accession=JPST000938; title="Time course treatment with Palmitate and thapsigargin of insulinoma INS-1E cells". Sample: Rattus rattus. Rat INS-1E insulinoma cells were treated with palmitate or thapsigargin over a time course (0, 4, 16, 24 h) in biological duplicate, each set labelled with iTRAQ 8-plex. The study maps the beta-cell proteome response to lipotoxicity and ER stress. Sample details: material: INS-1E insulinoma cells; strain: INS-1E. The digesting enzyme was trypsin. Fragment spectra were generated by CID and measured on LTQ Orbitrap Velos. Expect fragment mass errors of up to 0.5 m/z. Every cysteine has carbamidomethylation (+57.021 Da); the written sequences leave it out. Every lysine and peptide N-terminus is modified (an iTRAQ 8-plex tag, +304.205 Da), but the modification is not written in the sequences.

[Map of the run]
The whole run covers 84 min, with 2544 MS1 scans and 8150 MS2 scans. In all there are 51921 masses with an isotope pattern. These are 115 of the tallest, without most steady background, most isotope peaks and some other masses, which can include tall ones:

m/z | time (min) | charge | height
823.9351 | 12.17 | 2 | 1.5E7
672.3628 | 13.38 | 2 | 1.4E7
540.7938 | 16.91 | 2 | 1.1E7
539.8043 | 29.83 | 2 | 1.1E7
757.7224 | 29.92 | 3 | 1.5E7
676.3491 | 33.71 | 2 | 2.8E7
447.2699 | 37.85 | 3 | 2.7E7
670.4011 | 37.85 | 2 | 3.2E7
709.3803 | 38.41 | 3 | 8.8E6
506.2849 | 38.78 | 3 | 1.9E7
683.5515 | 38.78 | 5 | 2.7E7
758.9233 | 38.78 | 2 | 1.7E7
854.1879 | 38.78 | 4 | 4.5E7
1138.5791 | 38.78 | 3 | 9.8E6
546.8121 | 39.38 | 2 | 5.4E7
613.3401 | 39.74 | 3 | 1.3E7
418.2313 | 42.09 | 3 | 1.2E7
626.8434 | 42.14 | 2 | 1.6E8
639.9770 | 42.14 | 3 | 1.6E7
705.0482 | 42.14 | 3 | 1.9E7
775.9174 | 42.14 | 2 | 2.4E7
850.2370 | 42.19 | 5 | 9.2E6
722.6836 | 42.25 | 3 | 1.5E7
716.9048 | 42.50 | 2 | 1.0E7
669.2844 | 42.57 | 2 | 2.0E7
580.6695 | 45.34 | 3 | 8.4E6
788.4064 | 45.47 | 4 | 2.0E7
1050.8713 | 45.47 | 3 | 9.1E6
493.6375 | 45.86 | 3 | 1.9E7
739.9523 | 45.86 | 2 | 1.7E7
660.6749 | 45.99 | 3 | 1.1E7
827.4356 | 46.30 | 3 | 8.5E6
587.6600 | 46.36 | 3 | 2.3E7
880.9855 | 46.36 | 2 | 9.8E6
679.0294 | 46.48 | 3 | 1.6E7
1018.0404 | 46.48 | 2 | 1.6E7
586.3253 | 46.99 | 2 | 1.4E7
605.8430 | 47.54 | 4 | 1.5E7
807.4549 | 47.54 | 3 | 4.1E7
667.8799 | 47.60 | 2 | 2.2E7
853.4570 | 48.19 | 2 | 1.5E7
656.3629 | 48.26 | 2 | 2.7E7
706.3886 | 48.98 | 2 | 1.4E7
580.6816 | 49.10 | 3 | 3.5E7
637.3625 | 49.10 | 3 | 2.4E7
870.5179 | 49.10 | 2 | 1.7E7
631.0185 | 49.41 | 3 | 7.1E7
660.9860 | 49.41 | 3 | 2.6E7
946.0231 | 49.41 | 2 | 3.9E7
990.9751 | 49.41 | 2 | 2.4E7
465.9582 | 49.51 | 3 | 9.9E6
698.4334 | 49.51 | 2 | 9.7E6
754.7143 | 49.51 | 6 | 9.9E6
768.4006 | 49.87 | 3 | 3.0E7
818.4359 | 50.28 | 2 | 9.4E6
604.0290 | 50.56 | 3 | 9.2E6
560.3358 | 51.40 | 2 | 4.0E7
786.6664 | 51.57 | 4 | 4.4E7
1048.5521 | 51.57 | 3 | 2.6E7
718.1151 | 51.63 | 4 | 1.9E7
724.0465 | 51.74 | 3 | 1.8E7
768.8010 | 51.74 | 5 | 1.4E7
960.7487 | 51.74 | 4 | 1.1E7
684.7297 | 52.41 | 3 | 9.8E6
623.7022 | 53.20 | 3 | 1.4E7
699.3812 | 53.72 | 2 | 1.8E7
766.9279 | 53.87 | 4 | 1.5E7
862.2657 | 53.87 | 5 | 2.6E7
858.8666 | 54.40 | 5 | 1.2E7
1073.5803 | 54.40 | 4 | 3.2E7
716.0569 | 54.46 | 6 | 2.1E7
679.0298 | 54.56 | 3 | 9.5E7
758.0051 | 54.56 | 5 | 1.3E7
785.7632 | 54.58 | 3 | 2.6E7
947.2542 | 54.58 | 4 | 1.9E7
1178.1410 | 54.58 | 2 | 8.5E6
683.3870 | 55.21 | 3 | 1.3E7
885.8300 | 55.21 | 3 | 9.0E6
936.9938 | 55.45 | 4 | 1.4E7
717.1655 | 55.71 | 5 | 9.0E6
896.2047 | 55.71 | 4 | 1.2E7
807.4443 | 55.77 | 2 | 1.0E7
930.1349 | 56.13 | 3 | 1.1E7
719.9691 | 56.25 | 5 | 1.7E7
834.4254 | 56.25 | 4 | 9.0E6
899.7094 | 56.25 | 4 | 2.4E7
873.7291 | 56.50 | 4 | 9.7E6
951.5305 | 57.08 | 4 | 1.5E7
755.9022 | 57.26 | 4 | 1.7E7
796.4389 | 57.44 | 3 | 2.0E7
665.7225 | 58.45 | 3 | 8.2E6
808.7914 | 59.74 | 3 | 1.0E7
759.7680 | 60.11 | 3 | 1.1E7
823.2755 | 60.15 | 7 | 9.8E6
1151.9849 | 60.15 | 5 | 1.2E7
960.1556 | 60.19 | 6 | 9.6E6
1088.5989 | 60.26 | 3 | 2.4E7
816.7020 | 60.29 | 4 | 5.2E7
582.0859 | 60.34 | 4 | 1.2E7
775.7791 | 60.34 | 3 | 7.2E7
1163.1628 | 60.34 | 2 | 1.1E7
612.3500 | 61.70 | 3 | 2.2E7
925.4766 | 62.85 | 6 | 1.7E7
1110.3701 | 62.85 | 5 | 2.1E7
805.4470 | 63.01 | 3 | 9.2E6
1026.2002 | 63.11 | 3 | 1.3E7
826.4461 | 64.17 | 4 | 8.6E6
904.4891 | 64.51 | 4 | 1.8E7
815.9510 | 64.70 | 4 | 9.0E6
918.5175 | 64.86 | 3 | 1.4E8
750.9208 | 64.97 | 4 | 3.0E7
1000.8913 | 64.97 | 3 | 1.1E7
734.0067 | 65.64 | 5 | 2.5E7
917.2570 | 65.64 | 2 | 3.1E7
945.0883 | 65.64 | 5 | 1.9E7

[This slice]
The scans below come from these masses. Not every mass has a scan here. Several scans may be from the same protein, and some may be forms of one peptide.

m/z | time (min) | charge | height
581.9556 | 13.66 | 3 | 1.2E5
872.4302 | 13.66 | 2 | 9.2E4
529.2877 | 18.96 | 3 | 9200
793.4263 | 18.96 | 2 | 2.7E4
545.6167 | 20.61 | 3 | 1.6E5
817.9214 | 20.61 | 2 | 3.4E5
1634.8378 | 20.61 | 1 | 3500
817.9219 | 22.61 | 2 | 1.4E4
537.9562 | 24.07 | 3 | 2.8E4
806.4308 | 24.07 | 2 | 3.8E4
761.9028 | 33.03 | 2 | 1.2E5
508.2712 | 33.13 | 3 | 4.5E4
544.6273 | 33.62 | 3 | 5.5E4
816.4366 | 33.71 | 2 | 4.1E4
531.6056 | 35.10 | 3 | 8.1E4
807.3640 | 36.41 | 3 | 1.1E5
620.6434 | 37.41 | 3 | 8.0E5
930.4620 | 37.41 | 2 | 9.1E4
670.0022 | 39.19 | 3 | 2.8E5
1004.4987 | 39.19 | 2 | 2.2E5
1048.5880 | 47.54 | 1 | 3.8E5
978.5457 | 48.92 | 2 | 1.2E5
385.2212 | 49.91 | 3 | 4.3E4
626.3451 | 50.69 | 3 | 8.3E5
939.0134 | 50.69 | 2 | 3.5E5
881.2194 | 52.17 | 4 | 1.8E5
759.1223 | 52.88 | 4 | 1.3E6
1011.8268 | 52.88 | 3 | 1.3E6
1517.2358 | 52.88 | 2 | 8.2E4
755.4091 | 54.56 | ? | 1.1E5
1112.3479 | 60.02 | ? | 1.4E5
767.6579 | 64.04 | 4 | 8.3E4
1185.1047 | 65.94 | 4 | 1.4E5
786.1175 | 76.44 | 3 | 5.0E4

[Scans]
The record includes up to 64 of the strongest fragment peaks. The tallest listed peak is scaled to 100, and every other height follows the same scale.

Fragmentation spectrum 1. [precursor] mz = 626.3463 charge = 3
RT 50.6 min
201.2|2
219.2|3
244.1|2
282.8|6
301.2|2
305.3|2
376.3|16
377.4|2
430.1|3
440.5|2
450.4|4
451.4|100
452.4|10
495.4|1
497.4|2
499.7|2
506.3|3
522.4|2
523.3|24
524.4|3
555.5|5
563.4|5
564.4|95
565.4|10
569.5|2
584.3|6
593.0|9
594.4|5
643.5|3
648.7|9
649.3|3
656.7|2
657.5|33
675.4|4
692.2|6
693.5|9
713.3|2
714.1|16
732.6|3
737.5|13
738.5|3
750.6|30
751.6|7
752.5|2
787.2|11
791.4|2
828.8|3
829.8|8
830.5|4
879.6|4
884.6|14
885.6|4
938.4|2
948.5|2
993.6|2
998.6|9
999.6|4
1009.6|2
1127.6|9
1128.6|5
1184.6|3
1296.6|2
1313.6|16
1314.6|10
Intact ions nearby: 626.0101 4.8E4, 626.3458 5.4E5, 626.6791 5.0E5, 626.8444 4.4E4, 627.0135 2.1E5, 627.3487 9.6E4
Peak annotations: 451.4: y1, 564.4: y2, 282.8: y2++, 693.5: y3, 750.6: y4, 879.6: y5, 993.6: y6, 376.3: b1, 523.3: b2, 737.5: b4, 884.6: b5, 998.6: b6, 1127.6: b7, 1184.6: b8, 593.0: b8++, 1313.6: b9, 657.5: b9++, 714.1: b10++, 675.4: y3-H2O, 732.6: y4-H2O, 555.5: b7-H2O++, 594.4: a3, 377.4: b1 M+1, 452.4: y1 M+1, 524.4: b2 M+1, 565.4: y2 M+1, 738.5: b4 M+1, 885.6: b5 M+1, 999.6: b6 M+1, 1128.6: b7 M+1, 1314.6: b9 M+1
What it could be:
1. AFVDFNEGEIK (99%)

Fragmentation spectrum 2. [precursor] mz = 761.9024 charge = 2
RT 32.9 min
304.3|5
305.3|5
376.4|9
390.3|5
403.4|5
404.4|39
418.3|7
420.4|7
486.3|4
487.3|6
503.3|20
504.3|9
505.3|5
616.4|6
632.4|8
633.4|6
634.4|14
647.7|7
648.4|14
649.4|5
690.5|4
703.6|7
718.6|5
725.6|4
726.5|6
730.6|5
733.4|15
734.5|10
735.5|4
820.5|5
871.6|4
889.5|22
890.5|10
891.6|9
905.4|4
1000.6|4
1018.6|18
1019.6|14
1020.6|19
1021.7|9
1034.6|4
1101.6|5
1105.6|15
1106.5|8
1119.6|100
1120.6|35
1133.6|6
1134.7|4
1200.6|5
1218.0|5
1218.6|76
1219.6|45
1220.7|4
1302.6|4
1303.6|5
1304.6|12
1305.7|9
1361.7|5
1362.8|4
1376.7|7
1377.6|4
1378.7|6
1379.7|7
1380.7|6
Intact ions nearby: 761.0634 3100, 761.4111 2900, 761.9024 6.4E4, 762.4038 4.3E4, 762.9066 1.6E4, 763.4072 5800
Peak annotations: 390.3: y3, 503.3: y4, 632.4: y5, 889.5: y8, 1018.6: y9, 1119.6: y10, 404.4: b1, 505.3: b2, 634.4: b3, 820.5: b5, 1020.6: b7, 1133.6: b8, 1220.7: b9, 486.3: y4-NH3, 871.6: y8-H2O, 1000.6: y9-H2O, 1101.6: y10-H2O, 487.3: b2-H2O, 616.4: b3-H2O, 376.4: a1, 1105.6: a8, 504.3: y4 M+1, 890.5: y8 M+1, 1019.6: y9 M+1, 1021.7: b7 M+1, 1120.6: y10 M+1, 1134.7: b8 M+1
What it could be:
1. VTEEGAELSQR (99%)

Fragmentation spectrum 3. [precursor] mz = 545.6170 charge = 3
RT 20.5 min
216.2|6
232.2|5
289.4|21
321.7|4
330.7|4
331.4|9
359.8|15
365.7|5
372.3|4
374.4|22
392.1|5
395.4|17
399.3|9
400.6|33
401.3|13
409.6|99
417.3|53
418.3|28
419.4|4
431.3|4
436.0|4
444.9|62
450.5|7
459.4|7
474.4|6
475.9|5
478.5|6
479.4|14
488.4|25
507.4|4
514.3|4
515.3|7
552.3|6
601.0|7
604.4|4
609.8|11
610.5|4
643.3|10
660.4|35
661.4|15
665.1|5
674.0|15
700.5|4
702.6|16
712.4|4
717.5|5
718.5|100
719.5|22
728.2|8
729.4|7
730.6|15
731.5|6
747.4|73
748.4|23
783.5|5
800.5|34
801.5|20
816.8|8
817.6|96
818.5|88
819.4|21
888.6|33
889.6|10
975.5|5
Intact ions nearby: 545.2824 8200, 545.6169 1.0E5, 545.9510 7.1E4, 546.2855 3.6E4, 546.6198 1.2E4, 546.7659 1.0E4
Peak annotations: 232.2: y2, 289.4: y3, 417.3: y4, 660.4: y6, 330.7: y6++, 747.4: y7, 374.4: y7++, 409.6: y8++, 459.4: y9++, 604.4: b3, 718.5: b5, 359.8: b5++, 817.6: b6, 888.6: b7, 444.9: b7++, 975.5: b8, 674.0: b11++, 702.6: b12++, 399.3: y4-H2O, 514.3: y5-H2O, 515.3: y5-NH3, 643.3: y6-NH3, 700.5: b5-H2O, 609.8: b10++ or y13++, 719.5: b5 M+1, 748.4: y7 M+1, 889.6: b7 M+1
What it could be:
1. LEGGGVASQDQGGR (99%)

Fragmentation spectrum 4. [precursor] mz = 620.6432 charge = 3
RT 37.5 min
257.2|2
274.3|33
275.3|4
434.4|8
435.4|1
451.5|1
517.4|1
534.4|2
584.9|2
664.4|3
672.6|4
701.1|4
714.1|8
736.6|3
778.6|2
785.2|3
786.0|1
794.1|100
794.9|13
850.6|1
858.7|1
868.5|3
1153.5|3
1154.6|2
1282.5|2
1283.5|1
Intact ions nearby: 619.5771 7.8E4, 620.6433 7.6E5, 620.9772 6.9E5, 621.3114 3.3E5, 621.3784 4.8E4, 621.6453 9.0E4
Peak annotations: 274.3: y2, 517.4: y5, 664.4: y6, 714.1: y12++, 434.4: b1, 868.5: b4, 534.4: b6++, 672.6: b8++, 701.1: b9++, 794.1: b11++, 435.4: b1 M+1
What it could be:
1. EYRDAQEFGADVR (99%)

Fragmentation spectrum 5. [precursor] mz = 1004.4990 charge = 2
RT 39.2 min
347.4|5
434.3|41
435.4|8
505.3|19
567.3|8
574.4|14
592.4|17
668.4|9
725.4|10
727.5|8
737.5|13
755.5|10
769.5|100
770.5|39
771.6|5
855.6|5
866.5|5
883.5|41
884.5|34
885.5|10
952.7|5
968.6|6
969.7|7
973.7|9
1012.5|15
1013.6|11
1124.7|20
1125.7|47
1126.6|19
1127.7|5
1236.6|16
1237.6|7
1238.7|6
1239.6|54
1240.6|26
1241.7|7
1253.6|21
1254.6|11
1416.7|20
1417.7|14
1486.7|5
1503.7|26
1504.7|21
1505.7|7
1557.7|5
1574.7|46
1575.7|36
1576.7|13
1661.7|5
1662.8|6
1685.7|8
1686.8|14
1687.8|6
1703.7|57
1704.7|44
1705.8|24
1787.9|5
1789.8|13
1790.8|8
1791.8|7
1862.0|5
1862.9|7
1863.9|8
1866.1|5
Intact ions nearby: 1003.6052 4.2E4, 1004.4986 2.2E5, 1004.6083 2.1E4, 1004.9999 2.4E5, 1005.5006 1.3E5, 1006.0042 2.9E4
Peak annotations: 347.4: y3, 567.3: y5, 668.4: y6, 769.5: y7, 1012.5: y9, 1125.7: y10, 1253.6: y11, 1416.7: y12, 1503.7: y13, 1574.7: y14, 434.3: b1, 505.3: b2, 592.4: b3, 755.5: b4, 883.5: b5, 1124.7: b7, 1239.6: b8, 1661.7: b12, 1236.6: y11-NH3, 1486.7: y13-NH3, 1557.7: y14-NH3, 574.4: b3-H2O, 737.5: b4-H2O, 727.5: a4, 855.6: a5, 968.6: a6, 435.4: b1 M+1, 770.5: y7 M+1, 1013.6: y9 M+1, 1126.6: y10 M+1, 1237.6: y11-NH3 M+1, 1240.6: b8 M+1, 1254.6: y11 M+1, 1417.7: y12 M+1, 1504.7: y13 M+1, 1575.7: y14 M+1, 1662.8: b12 M+1
What it could be:
1. EASYQLQDTTGYTAR (99%)

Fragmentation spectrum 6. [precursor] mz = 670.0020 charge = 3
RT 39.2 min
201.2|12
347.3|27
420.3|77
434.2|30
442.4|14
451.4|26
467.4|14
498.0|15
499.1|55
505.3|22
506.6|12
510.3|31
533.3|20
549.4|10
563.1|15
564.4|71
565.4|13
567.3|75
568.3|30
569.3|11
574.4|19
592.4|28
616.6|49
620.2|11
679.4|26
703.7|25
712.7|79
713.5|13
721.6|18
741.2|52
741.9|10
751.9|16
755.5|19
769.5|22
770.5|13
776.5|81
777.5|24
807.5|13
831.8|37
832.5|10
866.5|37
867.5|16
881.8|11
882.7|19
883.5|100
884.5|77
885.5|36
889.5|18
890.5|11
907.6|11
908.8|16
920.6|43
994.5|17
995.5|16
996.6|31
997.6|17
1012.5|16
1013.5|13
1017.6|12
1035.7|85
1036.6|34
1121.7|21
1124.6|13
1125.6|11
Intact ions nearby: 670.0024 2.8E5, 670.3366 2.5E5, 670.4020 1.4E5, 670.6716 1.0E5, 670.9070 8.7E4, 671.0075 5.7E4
Same neutral mass as scan 5, at another charge and at about the same time. Recurring here: scan 5's b3, b4, b5, b7, y3, y5, y7 and y9.
Peak annotations: 347.3: y3, 510.3: y4, 567.3: y5, 769.5: y7, 1012.5: y9, 505.3: b2, 592.4: b3, 755.5: b4, 883.5: b5, 996.6: b6, 1124.6: b7, 721.6: b10++, 831.8: b12++, 549.4: y5-H2O, 994.5: y9-H2O, 574.4: b3-H2O, 712.7: b10-H2O++, 741.2: b11-H2O++, 908.8: b14-H2O++, 564.4: a3, 563.1: b7++ or y10++, 568.3: y5 M+1, 770.5: y7 M+1, 997.6: b6 M+1, 1013.5: y9 M+1
What it could be:
1. EASYQLQDTTGYTAR (99%)

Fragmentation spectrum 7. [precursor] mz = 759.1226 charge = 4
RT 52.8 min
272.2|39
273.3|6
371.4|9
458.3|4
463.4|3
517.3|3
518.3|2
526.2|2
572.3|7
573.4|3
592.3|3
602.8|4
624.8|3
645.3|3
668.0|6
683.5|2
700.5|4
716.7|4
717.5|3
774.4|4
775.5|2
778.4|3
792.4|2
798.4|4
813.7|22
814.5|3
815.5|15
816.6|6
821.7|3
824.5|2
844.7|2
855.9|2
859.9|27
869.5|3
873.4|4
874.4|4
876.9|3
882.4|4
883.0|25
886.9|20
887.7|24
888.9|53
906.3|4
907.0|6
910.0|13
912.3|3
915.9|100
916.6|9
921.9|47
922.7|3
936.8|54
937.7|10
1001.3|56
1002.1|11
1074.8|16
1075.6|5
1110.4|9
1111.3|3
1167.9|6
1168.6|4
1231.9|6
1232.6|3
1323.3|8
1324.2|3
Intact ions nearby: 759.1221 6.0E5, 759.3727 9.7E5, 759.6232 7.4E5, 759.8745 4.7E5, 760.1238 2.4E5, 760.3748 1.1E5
Peak annotations: 272.2: y2, 371.4: y3, 458.3: y4, 572.3: y5, 700.5: y6, 815.5: y7, 824.5: b5, 813.7: b12++, 936.8: b14++, 1001.3: b15++, 1074.8: b16++, 1110.4: b17++, 1167.9: b18++, 1231.9: b19++, 683.5: y6-NH3, 798.4: y7-NH3, 869.5: y8-NH3, 883.0: y15-H2O++, 1323.3: b21-H2O++, 886.9: b13++ or y8, 573.4: y5 M+1, 816.6: y7 M+1
What it could be:
1. M[+15.9949]AGDETQPTRFAFVEFADQNSVPR (90%)

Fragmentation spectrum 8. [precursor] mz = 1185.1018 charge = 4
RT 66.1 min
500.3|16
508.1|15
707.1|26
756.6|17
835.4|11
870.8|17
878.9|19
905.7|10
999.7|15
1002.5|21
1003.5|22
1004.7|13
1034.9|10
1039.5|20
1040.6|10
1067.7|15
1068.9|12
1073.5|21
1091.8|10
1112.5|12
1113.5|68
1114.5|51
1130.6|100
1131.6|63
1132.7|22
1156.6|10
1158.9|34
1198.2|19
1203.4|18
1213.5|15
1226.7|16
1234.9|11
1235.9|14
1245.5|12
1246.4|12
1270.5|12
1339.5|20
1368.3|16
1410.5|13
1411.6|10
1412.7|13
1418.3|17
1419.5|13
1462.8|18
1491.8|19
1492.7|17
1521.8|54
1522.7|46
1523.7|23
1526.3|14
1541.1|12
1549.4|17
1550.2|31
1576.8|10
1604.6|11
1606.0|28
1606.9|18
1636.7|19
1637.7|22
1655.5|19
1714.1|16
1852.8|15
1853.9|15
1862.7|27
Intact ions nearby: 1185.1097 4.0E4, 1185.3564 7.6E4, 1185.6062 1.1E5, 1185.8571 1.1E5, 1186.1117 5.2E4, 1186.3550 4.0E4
Peak annotations: none made
What it could be: not identified

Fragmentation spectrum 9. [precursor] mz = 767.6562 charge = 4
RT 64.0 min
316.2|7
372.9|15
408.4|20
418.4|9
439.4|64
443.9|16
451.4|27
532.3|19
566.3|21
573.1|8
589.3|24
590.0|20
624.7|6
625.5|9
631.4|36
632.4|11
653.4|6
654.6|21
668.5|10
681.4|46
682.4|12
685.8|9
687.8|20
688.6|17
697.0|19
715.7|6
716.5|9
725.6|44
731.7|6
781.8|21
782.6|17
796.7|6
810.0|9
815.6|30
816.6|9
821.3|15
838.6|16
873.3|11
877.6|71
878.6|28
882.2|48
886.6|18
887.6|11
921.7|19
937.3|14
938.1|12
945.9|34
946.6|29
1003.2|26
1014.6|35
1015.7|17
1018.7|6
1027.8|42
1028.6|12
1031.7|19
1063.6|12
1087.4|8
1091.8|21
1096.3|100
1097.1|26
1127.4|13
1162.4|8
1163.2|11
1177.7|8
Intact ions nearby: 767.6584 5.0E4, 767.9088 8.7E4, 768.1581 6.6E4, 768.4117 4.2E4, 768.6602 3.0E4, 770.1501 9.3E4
Peak annotations: 451.4: y1, 566.3: y2, 681.4: y3, 877.6: y5, 439.4: y5++, 624.7: y8++, 668.5: y9++, 725.6: y10++, 781.8: y11++, 838.6: y12++, 882.2: y13++, 945.9: y14++, 1027.8: y15++, 1091.8: y16++, 1162.4: y18++, 418.4: b1, 532.3: b2, 631.4: b3, 316.2: b3++, 815.6: b5, 886.6: b6, 1014.6: b7, 1177.7: b8, 653.4: b9++, 810.0: b12++, 1096.3: b17++, 1018.7: y15-H2O++, 632.4: b3 M+1, 682.4: y3 M+1, 816.6: b5 M+1, 878.6: y5 M+1, 887.6: b6 M+1, 1015.7: b7 M+1
What it could be:
1. INVLAAQYQSLLNSYGEPVDDK with a sodium ion in place of a proton (+21.982 Da); the site is not settled (90%)

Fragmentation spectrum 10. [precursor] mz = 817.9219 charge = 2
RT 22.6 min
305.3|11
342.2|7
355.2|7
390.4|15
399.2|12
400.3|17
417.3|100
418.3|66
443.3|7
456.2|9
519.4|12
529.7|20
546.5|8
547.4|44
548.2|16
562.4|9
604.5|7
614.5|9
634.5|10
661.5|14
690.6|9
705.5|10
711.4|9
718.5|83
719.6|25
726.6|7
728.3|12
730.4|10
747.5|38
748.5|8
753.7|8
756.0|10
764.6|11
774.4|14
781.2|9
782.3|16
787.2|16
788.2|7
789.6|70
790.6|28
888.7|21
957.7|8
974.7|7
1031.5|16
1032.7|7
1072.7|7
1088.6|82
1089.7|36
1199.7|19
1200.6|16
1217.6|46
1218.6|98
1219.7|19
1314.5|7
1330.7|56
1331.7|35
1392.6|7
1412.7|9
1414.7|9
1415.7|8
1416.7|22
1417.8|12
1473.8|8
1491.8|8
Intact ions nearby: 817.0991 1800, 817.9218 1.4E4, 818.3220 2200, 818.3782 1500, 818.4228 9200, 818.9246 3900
The same neutral mass as scan 3, at another charge, but 2 min later. Shared peaks include scan 3's b3, b5, y4 and y7.
Peak annotations: 417.3: y4, 747.5: y7, 974.7: y10, 1031.5: y11, 1088.6: y12, 1217.6: y13, 547.4: b2, 604.5: b3, 661.5: b4, 718.5: b5, 1218.6: b10, 399.2: y4-H2O, 400.3: y4-NH3, 730.4: y7-NH3, 957.7: b8-H2O, 390.4: a1, 519.4: a2, 789.6: a6, 548.2: b2 M+1, 719.6: b5 M+1, 748.5: y7 M+1, 1032.7: y11 M+1, 1089.7: y12 M+1, 1219.7: b10 M+1
What it could be:
1. LEGGGVASQDQGGR (98%)

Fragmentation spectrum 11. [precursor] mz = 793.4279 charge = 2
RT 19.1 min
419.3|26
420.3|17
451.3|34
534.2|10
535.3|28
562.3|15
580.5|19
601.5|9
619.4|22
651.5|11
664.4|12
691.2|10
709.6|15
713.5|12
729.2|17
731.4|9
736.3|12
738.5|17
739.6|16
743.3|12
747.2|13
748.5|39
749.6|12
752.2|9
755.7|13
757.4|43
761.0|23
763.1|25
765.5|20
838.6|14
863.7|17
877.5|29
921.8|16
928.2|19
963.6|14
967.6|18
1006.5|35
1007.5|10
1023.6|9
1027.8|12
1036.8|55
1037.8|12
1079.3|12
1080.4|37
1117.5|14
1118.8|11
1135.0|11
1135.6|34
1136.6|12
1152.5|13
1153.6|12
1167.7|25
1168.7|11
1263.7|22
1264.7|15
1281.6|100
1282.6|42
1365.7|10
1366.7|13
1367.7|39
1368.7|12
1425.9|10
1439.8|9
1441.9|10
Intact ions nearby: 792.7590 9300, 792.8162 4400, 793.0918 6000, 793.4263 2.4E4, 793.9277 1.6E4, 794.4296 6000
Peak annotations: 451.3: y1, 580.5: y2, 709.6: y3, 838.6: y4, 967.6: y5, 1167.7: y7, 419.3: b1, 619.4: b3, 748.5: b4, 877.5: b5, 1006.5: b6, 1135.6: b7, 601.5: b3-H2O, 731.4: b4-NH3, 1117.5: b7-H2O, 749.6: b4 M+1, 1007.5: b6 M+1, 1136.6: b7 M+1, 1168.7: y7 M+1
What it could be:
1. NSIEEEEK (99%)

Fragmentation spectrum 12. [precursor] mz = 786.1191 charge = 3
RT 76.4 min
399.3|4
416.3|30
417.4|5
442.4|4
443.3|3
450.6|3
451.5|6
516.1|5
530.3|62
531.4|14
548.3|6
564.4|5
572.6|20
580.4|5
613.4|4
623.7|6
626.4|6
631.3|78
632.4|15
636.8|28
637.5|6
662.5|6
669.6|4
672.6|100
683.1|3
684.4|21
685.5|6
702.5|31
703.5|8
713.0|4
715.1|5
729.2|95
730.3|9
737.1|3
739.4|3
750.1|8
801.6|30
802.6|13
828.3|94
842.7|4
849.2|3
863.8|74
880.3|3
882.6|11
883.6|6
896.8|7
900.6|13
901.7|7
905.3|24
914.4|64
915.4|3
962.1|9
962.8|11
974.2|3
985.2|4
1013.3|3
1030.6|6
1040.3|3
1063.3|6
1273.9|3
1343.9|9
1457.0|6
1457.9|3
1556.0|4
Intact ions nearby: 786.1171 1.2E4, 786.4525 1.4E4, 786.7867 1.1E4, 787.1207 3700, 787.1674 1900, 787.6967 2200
Peak annotations: 416.3: y4, 530.3: y5, 631.3: y6, 702.5: y7, 801.6: y8, 900.6: y9, 849.2: y16++, 1030.6: b6, 572.6: b7++, 1343.9: b9, 672.6: b9++, 1457.0: b10, 729.2: b10++, 1556.0: b11, 828.3: b12++, 863.8: b13++, 914.4: b14++, 1063.3: b17++, 399.3: y4-NH3, 613.4: y6-H2O, 684.4: y7-H2O, 882.6: y9-H2O, 905.3: b14-H2O++ or y17++, 962.1: y18++ or b15-H2O++, 417.4: y4 M+1, 531.4: y5 M+1, 632.4: y6 M+1, 703.5: y7 M+1, 802.6: y8 M+1, 883.6: y9-H2O M+1, 901.7: y9 M+1, 1457.9: b10 M+1
What it could be:
1. EILEQLLEAIVVATNPSGR (99%)

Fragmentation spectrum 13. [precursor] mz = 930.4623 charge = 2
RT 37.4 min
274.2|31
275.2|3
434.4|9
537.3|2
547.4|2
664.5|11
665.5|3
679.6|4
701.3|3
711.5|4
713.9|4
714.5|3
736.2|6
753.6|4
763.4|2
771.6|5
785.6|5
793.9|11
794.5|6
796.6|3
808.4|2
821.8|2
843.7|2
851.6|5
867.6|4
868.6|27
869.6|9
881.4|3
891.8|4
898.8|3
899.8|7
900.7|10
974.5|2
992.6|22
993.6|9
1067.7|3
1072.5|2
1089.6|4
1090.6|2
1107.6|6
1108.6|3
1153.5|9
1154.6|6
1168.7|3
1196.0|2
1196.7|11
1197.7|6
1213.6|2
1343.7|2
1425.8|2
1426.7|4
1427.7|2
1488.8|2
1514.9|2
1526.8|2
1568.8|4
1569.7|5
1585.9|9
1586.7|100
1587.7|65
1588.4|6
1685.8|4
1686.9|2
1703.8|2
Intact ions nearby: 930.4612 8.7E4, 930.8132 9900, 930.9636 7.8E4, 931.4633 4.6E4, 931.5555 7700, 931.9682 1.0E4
The same neutral mass as scan 4, in a different charge state and at about the same time. Recurring here: scan 4's b1, b4, b11++, y2, y6 and y12++.
Peak annotations: 274.2: y2, 664.5: y6, 992.6: y9, 1107.6: y10, 1426.7: y12, 713.9: y12++, 434.4: b1, 753.6: b3, 868.6: b4, 1067.7: b6, 1196.7: b7, 1343.7: b8, 1586.7: b11, 793.9: b11++, 1685.8: b12, 974.5: y9-H2O, 1089.6: y10-H2O, 851.6: b4-NH3, 1568.8: b11-H2O, 1569.7: b11-NH3, 1168.7: a7, 665.5: y6 M+1, 869.6: b4 M+1, 993.6: y9 M+1, 1108.6: y10 M+1, 1197.7: b7 M+1, 1427.7: y12 M+1, 1587.7: b11 M+1, 1686.9: b12 M+1
What it could be:
1. EYRDAQEFGADVR (99%)

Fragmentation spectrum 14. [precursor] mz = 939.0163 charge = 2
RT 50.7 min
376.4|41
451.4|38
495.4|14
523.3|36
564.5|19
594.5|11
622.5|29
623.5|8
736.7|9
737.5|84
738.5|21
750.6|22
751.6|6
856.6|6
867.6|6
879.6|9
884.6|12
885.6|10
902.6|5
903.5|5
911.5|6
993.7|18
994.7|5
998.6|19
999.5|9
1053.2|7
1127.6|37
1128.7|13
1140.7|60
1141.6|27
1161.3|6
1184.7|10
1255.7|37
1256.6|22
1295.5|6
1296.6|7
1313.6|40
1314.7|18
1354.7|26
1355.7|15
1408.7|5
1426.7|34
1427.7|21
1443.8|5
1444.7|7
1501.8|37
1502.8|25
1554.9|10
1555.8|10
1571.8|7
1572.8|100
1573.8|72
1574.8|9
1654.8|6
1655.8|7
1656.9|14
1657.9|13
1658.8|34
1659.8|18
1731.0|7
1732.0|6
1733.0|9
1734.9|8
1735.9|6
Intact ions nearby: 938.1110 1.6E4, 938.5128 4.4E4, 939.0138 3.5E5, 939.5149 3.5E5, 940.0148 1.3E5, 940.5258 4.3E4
The same neutral mass as scan 1, at another charge and at about the same time. Recurring here: scan 1's b7, b8, b9, y1, y2, y4, y5 and y6.
Peak annotations: 451.4: y1, 564.5: y2, 750.6: y4, 879.6: y5, 993.7: y6, 1140.7: y7, 1255.7: y8, 1354.7: y9, 1501.8: y10, 376.4: b1, 523.3: b2, 622.5: b3, 737.5: b4, 884.6: b5, 998.6: b6, 1127.6: b7, 1184.7: b8, 1313.6: b9, 1426.7: b10, 1295.5: b9-H2O, 1296.6: b9-NH3, 1408.7: b10-H2O, 495.4: a2, 594.5: a3, 856.6: a5, 623.5: b3 M+1, 738.5: b4 M+1, 994.7: y6 M+1, 999.5: b6 M+1, 1128.7: b7 M+1, 1141.6: y7 M+1, 1256.6: y8 M+1, 1314.7: b9 M+1, 1355.7: y9 M+1, 1427.7: b10 M+1, 1502.8: y10 M+1
What it could be:
1. AFVDFNEGEIK (99%)

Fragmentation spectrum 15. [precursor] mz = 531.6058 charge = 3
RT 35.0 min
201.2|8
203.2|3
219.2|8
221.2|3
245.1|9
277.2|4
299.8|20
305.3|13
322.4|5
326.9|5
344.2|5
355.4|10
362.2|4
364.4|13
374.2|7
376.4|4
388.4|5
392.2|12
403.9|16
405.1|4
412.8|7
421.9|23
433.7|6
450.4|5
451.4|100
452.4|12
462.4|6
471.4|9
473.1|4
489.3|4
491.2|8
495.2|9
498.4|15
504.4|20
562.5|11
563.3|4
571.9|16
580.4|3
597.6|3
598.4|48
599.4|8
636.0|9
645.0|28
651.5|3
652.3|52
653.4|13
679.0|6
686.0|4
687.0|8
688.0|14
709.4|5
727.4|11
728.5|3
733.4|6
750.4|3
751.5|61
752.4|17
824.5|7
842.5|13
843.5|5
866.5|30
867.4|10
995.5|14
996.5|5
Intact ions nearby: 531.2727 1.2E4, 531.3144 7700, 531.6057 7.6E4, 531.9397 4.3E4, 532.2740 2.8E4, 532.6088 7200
Peak annotations: 451.4: y1, 598.4: y2, 299.8: y2++, 727.4: y3, 364.4: y3++, 842.5: y4, 421.9: y4++, 471.4: y5++, 652.3: b2, 751.5: b3, 866.5: b4, 995.5: b5, 498.4: b5++, 571.9: b6++, 580.4: y2-H2O, 709.4: y3-H2O, 824.5: y4-H2O, 733.4: b3-H2O, 452.4: y1 M+1, 599.4: y2 M+1, 653.4: b2 M+1, 728.5: y3 M+1, 752.4: b3 M+1, 843.5: y4 M+1, 867.4: b4 M+1, 996.5: b5 M+1
What it could be:
1. W[+31.9898]EVDEM[+15.9949]K (80%)

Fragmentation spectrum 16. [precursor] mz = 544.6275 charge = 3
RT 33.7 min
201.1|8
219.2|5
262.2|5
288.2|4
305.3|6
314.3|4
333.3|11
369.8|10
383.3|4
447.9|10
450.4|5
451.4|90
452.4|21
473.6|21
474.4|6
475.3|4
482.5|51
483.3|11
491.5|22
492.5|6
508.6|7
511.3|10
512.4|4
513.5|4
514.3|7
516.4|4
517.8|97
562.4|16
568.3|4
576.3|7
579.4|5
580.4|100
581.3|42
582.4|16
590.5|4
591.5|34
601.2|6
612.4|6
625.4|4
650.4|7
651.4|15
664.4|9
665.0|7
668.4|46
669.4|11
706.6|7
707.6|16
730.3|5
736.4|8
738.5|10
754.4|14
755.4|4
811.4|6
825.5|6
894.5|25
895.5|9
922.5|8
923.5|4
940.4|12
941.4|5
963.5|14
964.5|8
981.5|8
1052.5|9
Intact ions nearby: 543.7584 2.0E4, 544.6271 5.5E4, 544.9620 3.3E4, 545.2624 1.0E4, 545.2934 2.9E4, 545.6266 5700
Peak annotations: 451.4: y1, 580.4: y2, 651.4: y3, 738.5: y4, 369.8: y4++, 668.4: b3, 383.3: b4++, 894.5: b5, 447.9: b5++, 981.5: b6, 491.5: b6++, 1052.5: b7, 591.5: b8++, 562.4: y2-H2O, 650.4: b3-H2O, 963.5: b6-H2O, 482.5: b6-H2O++ or y6++, 669.4: b3 M+1, 895.5: b5 M+1
What it could be:
1. FESPESAEK (99%)

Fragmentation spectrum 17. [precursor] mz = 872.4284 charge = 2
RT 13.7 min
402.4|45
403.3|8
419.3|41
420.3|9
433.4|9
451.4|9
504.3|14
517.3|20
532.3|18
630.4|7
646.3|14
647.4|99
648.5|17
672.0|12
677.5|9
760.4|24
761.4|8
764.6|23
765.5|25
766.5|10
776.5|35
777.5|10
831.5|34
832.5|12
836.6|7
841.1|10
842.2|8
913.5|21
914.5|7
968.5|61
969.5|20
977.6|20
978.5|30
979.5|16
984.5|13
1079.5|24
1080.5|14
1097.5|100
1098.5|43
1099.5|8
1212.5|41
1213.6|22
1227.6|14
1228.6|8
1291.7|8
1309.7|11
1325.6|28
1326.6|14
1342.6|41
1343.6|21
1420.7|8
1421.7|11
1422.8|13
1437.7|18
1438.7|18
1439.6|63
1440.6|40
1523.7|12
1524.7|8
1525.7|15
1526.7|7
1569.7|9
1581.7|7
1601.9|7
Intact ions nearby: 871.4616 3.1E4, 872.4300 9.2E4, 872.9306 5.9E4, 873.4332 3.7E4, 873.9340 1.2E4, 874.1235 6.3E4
Peak annotations: 1097.5: y9, 1212.5: y10, 1325.6: y11, 419.3: b1, 532.3: b2, 647.4: b3, 1569.7: b11, 1422.8: b10-H2O, 504.3: a2, 1079.5: b7-H2O or y9-H2O, 420.3: b1 M+1, 648.5: b3 M+1, 1098.5: y9 M+1, 1213.6: y10 M+1, 1326.6: y11 M+1
What it could be:
1. NIDQHANEDVER (99%)

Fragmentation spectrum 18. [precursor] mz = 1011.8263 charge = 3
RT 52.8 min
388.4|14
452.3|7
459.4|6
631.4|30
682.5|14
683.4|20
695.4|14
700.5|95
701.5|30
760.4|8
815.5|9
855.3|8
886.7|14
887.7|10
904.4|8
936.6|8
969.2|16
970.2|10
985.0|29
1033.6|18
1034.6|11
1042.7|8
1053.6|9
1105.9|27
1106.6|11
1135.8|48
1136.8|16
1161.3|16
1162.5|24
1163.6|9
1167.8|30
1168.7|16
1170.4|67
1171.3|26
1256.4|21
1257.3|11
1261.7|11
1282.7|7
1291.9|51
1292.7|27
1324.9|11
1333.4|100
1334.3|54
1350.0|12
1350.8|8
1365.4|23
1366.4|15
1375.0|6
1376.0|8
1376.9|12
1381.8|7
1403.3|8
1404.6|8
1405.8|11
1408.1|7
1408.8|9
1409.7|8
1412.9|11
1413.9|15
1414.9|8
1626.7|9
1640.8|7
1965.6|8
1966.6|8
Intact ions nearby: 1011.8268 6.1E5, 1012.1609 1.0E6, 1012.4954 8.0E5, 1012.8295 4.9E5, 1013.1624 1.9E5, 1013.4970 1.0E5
The same neutral mass as scan 7, in a different charge state and at about the same time. Recurring here: that scan's b14++, b18++, y6 and y7.
Peak annotations: 700.5: y6, 815.5: y7, 1033.6: y9, 1162.5: y10, 1261.7: y11, 631.4: y11++, 1408.8: y12, 1626.7: y14, 1105.9: y19++, 1170.4: y20++, 1256.4: y22++, 1291.9: y23++, 452.3: b1, 695.4: b4, 1053.6: b7, 936.6: b14++, 1167.8: b18++, 1381.8: b22++, 682.5: y6-H2O, 683.4: y6-NH3, 1161.3: y20-H2O++, 1282.7: y23-H2O++, 886.7: y8 or b13++, 701.5: y6 M+1, 1034.6: y9 M+1, 1163.6: y10 M+1, 1409.7: y12 M+1
What it could be:
1. M[+15.9949]AGDETQPTRFAFVEFADQNSVPR (99%)

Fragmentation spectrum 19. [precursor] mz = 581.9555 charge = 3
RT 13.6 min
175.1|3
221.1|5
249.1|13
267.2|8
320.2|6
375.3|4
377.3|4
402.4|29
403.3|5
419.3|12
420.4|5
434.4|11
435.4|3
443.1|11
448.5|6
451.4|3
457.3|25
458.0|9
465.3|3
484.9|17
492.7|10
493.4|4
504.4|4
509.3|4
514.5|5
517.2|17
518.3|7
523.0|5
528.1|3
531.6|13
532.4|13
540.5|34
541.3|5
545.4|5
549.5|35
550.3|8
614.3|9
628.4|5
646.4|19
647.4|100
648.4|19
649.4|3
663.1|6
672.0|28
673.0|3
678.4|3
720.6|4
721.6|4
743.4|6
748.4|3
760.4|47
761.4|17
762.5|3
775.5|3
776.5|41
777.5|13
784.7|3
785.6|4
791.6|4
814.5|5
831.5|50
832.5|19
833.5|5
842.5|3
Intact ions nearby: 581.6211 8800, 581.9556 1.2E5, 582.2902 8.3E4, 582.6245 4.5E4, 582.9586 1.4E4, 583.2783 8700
Peak annotations: 175.1: y1, 419.3: b1, 775.5: b4, 492.7: b6++, 785.6: b11++, 743.4: y6-H2O, 814.5: y7-H2O, 776.5: b11-H2O++, 504.4: a2, 540.5: b7-H2O++ or y9-H2O++, 549.5: y9++ or b7++, 647.4: b3 or y5
What it could be:
1. NIDQHANEDVER (99%)

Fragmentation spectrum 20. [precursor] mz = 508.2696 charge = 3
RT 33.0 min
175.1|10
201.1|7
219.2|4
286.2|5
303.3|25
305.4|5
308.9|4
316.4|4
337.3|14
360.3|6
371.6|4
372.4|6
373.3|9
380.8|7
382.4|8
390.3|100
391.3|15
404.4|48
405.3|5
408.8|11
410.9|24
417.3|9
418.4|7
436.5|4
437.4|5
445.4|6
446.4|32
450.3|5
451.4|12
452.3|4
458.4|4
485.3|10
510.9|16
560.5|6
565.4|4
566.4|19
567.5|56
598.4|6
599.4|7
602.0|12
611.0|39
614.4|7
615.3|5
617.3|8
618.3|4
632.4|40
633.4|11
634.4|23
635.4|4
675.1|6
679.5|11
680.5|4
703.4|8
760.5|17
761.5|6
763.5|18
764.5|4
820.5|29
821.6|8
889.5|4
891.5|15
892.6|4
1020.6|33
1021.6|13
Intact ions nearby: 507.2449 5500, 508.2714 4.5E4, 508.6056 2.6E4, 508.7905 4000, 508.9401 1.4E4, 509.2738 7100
The same neutral mass as scan 2, in a different charge state and at about the same time. Shared peaks include scan 2's b1, b3, b5, b7, y3, y5 and y8.
Peak annotations: 175.1: y1, 303.3: y2, 390.3: y3, 632.4: y5, 703.4: y6, 760.5: y7, 380.8: y7++, 889.5: y8, 445.4: y8++, 560.5: y10++, 404.4: b1, 634.4: b3, 763.5: b4, 820.5: b5, 410.9: b5++, 891.5: b6, 446.4: b6++, 1020.6: b7, 510.9: b7++, 567.5: b8++, 611.0: b9++, 675.1: b10++, 286.2: y2-NH3, 485.3: y4-H2O, 614.4: y5-H2O, 602.0: b9-H2O++, 373.3: y3-NH3 or b4-H2O++, 391.3: y3 M+1, 405.3: b1 M+1, 633.4: y5 M+1, 635.4: b3 M+1, 761.5: y7 M+1, 764.5: b4 M+1, 821.6: b5 M+1, 892.6: b6 M+1, 1021.6: b7 M+1
What it could be:
1. VTEEGAELSQR (99%)

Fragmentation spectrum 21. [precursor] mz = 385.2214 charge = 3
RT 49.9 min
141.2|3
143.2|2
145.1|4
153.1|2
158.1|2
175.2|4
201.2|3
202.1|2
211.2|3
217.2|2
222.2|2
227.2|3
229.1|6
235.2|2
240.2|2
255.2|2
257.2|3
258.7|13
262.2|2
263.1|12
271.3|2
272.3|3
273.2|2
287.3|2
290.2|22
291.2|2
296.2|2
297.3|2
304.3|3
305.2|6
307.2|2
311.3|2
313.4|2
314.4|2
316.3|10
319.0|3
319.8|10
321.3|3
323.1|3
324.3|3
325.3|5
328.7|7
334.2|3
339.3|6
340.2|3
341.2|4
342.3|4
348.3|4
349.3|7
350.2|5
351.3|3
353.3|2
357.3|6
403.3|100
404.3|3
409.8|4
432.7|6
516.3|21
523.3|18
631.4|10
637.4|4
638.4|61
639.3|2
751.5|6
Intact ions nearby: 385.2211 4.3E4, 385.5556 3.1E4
Peak annotations: 175.2: y1, 290.2: y2, 403.3: y3, 516.3: y4, 258.7: y4++, 631.4: y5, 316.3: y5++, 523.3: b2, 638.4: b3, 319.8: b3++, 751.5: b4, 404.3: y3 M+1, 639.3: b3 M+1
What it could be:
1. AFDIIDR (99%)

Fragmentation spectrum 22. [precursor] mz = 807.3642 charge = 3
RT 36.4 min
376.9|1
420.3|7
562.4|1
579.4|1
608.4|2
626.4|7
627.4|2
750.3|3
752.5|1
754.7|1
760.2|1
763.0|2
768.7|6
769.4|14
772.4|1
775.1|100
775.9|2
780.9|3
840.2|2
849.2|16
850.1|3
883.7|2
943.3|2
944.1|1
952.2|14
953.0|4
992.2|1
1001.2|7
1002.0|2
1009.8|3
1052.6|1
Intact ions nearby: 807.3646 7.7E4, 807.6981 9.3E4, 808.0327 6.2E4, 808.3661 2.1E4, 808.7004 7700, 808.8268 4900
Peak annotations: 750.3: y12++, 849.2: y14++, 1001.2: y16++, 420.3: b1, 883.7: y15-H3PO4++, 952.2: y16-H3PO4++, 626.4: b3-H3PO4, 775.1: precursor-H3PO4+++, 627.4: b3-H3PO4 M+1
What it could be:
1. DHS[+79.9663]PTPSVFNSDEERYR (70%)

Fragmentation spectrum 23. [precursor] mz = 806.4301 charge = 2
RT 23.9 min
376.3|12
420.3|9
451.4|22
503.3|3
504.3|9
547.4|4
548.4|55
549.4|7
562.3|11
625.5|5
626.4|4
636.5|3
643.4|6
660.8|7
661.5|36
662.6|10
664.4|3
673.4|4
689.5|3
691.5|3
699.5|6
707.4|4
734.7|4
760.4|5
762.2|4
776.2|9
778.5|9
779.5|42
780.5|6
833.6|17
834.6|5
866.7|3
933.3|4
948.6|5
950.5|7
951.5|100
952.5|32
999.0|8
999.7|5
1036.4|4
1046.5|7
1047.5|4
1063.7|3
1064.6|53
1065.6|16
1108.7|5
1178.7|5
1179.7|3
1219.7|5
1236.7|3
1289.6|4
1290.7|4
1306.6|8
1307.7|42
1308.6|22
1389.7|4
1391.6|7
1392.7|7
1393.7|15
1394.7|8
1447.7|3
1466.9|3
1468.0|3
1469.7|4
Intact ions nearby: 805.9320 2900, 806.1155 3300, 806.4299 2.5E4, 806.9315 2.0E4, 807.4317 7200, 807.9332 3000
Peak annotations: 451.4: y1, 548.4: y2, 661.5: y3, 833.6: y5, 948.6: y6, 1108.7: y7, 1236.7: y8, 376.3: b1, 504.3: b2, 664.4: b3, 779.5: b4, 951.5: b6, 1064.6: b7, 643.4: y3-H2O, 1219.7: y8-NH3, 1046.5: b7-H2O, 636.5: a3, 549.4: y2 M+1, 662.6: y3 M+1, 780.5: b4 M+1, 834.6: y5 M+1, 952.5: b6 M+1, 1065.6: b7 M+1
What it could be:
1. AQCDGDIPK (99%)

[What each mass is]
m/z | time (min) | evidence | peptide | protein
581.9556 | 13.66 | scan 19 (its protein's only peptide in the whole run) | NIDQHANEDVER | Rab10 (rests on one peptide)
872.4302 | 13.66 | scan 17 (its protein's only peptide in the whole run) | NIDQHANEDVER | Rab10 (rests on one peptide)
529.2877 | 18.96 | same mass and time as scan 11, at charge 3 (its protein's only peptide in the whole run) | NSIEEEEK | Slc2a13 (rests on one peptide)
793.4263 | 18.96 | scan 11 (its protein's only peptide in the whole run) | NSIEEEEK | Slc2a13 (rests on one peptide)
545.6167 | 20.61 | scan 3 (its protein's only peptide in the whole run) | LEGGGVASQDQGGR | Safb2 (rests on one peptide)
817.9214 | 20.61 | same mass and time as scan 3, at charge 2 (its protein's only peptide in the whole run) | LEGGGVASQDQGGR | Safb2 (rests on one peptide)
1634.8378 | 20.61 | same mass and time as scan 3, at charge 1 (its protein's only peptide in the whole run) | LEGGGVASQDQGGR | Safb2 (rests on one peptide)
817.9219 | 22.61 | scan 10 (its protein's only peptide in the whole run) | LEGGGVASQDQGGR | Safb2 (rests on one peptide)
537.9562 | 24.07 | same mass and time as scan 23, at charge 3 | AQCDGDIPK | Akap9
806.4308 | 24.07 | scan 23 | AQCDGDIPK | Akap9
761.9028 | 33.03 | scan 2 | VTEEGAELSQR | Akap9
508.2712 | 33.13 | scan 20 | VTEEGAELSQR | Akap9
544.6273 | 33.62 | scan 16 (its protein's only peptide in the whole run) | FESPESAEK | Myef2 (rests on one peptide)
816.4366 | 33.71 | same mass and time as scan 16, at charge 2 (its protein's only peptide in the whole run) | FESPESAEK | Myef2 (rests on one peptide)
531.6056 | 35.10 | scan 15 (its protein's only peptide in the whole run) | W[+31.9898]EVDEM[+15.9949]K (uncertain) | Canx, if the peptide is right (rests on one peptide)
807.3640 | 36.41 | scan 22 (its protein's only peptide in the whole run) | DHS[+79.9663]PTPSVFNSDEERYR (uncertain) | Fip1l1, if the peptide is right (rests on one peptide)
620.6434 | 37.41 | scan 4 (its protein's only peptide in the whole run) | EYRDAQEFGADVR | Brd4 (rests on one peptide)
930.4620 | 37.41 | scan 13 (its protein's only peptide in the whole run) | EYRDAQEFGADVR | Brd4 (rests on one peptide)
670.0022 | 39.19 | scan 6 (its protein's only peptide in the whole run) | EASYQLQDTTGYTAR | Iqsec2 (rests on one peptide)
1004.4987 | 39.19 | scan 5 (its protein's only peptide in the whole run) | EASYQLQDTTGYTAR | Iqsec2 (rests on one peptide)
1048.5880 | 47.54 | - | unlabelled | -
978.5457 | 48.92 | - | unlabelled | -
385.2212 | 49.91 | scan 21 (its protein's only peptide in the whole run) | AFDIIDR | Nup93 (rests on one peptide)
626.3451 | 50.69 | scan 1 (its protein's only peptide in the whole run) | AFVDFNEGEIK | Ocrl (rests on one peptide)
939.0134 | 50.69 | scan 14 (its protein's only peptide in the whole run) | AFVDFNEGEIK | Ocrl (rests on one peptide)
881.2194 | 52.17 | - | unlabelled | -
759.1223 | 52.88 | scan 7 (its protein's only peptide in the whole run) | M[+15.9949]AGDETQPTRFAFVEFADQNSVPR | Srek1 (rests on one peptide)
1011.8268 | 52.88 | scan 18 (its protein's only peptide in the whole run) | M[+15.9949]AGDETQPTRFAFVEFADQNSVPR | Srek1 (rests on one peptide)
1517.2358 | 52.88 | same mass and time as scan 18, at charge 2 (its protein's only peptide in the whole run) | M[+15.9949]AGDETQPTRFAFVEFADQNSVPR | Srek1 (rests on one peptide)
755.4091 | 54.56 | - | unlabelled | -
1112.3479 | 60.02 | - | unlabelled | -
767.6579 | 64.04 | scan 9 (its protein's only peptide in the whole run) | INVLAAQYQSLLNSYGEPVDDK, carrying a sodium ion in place of a proton (+21.982 Da) at an undetermined site | Dnm1l (rests on one peptide)
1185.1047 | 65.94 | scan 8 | unlabelled | -
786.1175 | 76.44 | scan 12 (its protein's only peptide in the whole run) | EILEQLLEAIVVATNPSGR | Protein polybromo-1 (A6KG07) (rests on one peptide)

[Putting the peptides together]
- Scans 2, 20 and 23: 2 peptides of A-kinase anchoring protein 9 (Akap9, A0A0G2K548, Rattus norvegicus). These scans cover residues 25-33 and 1766-1776 of its 3847 residues.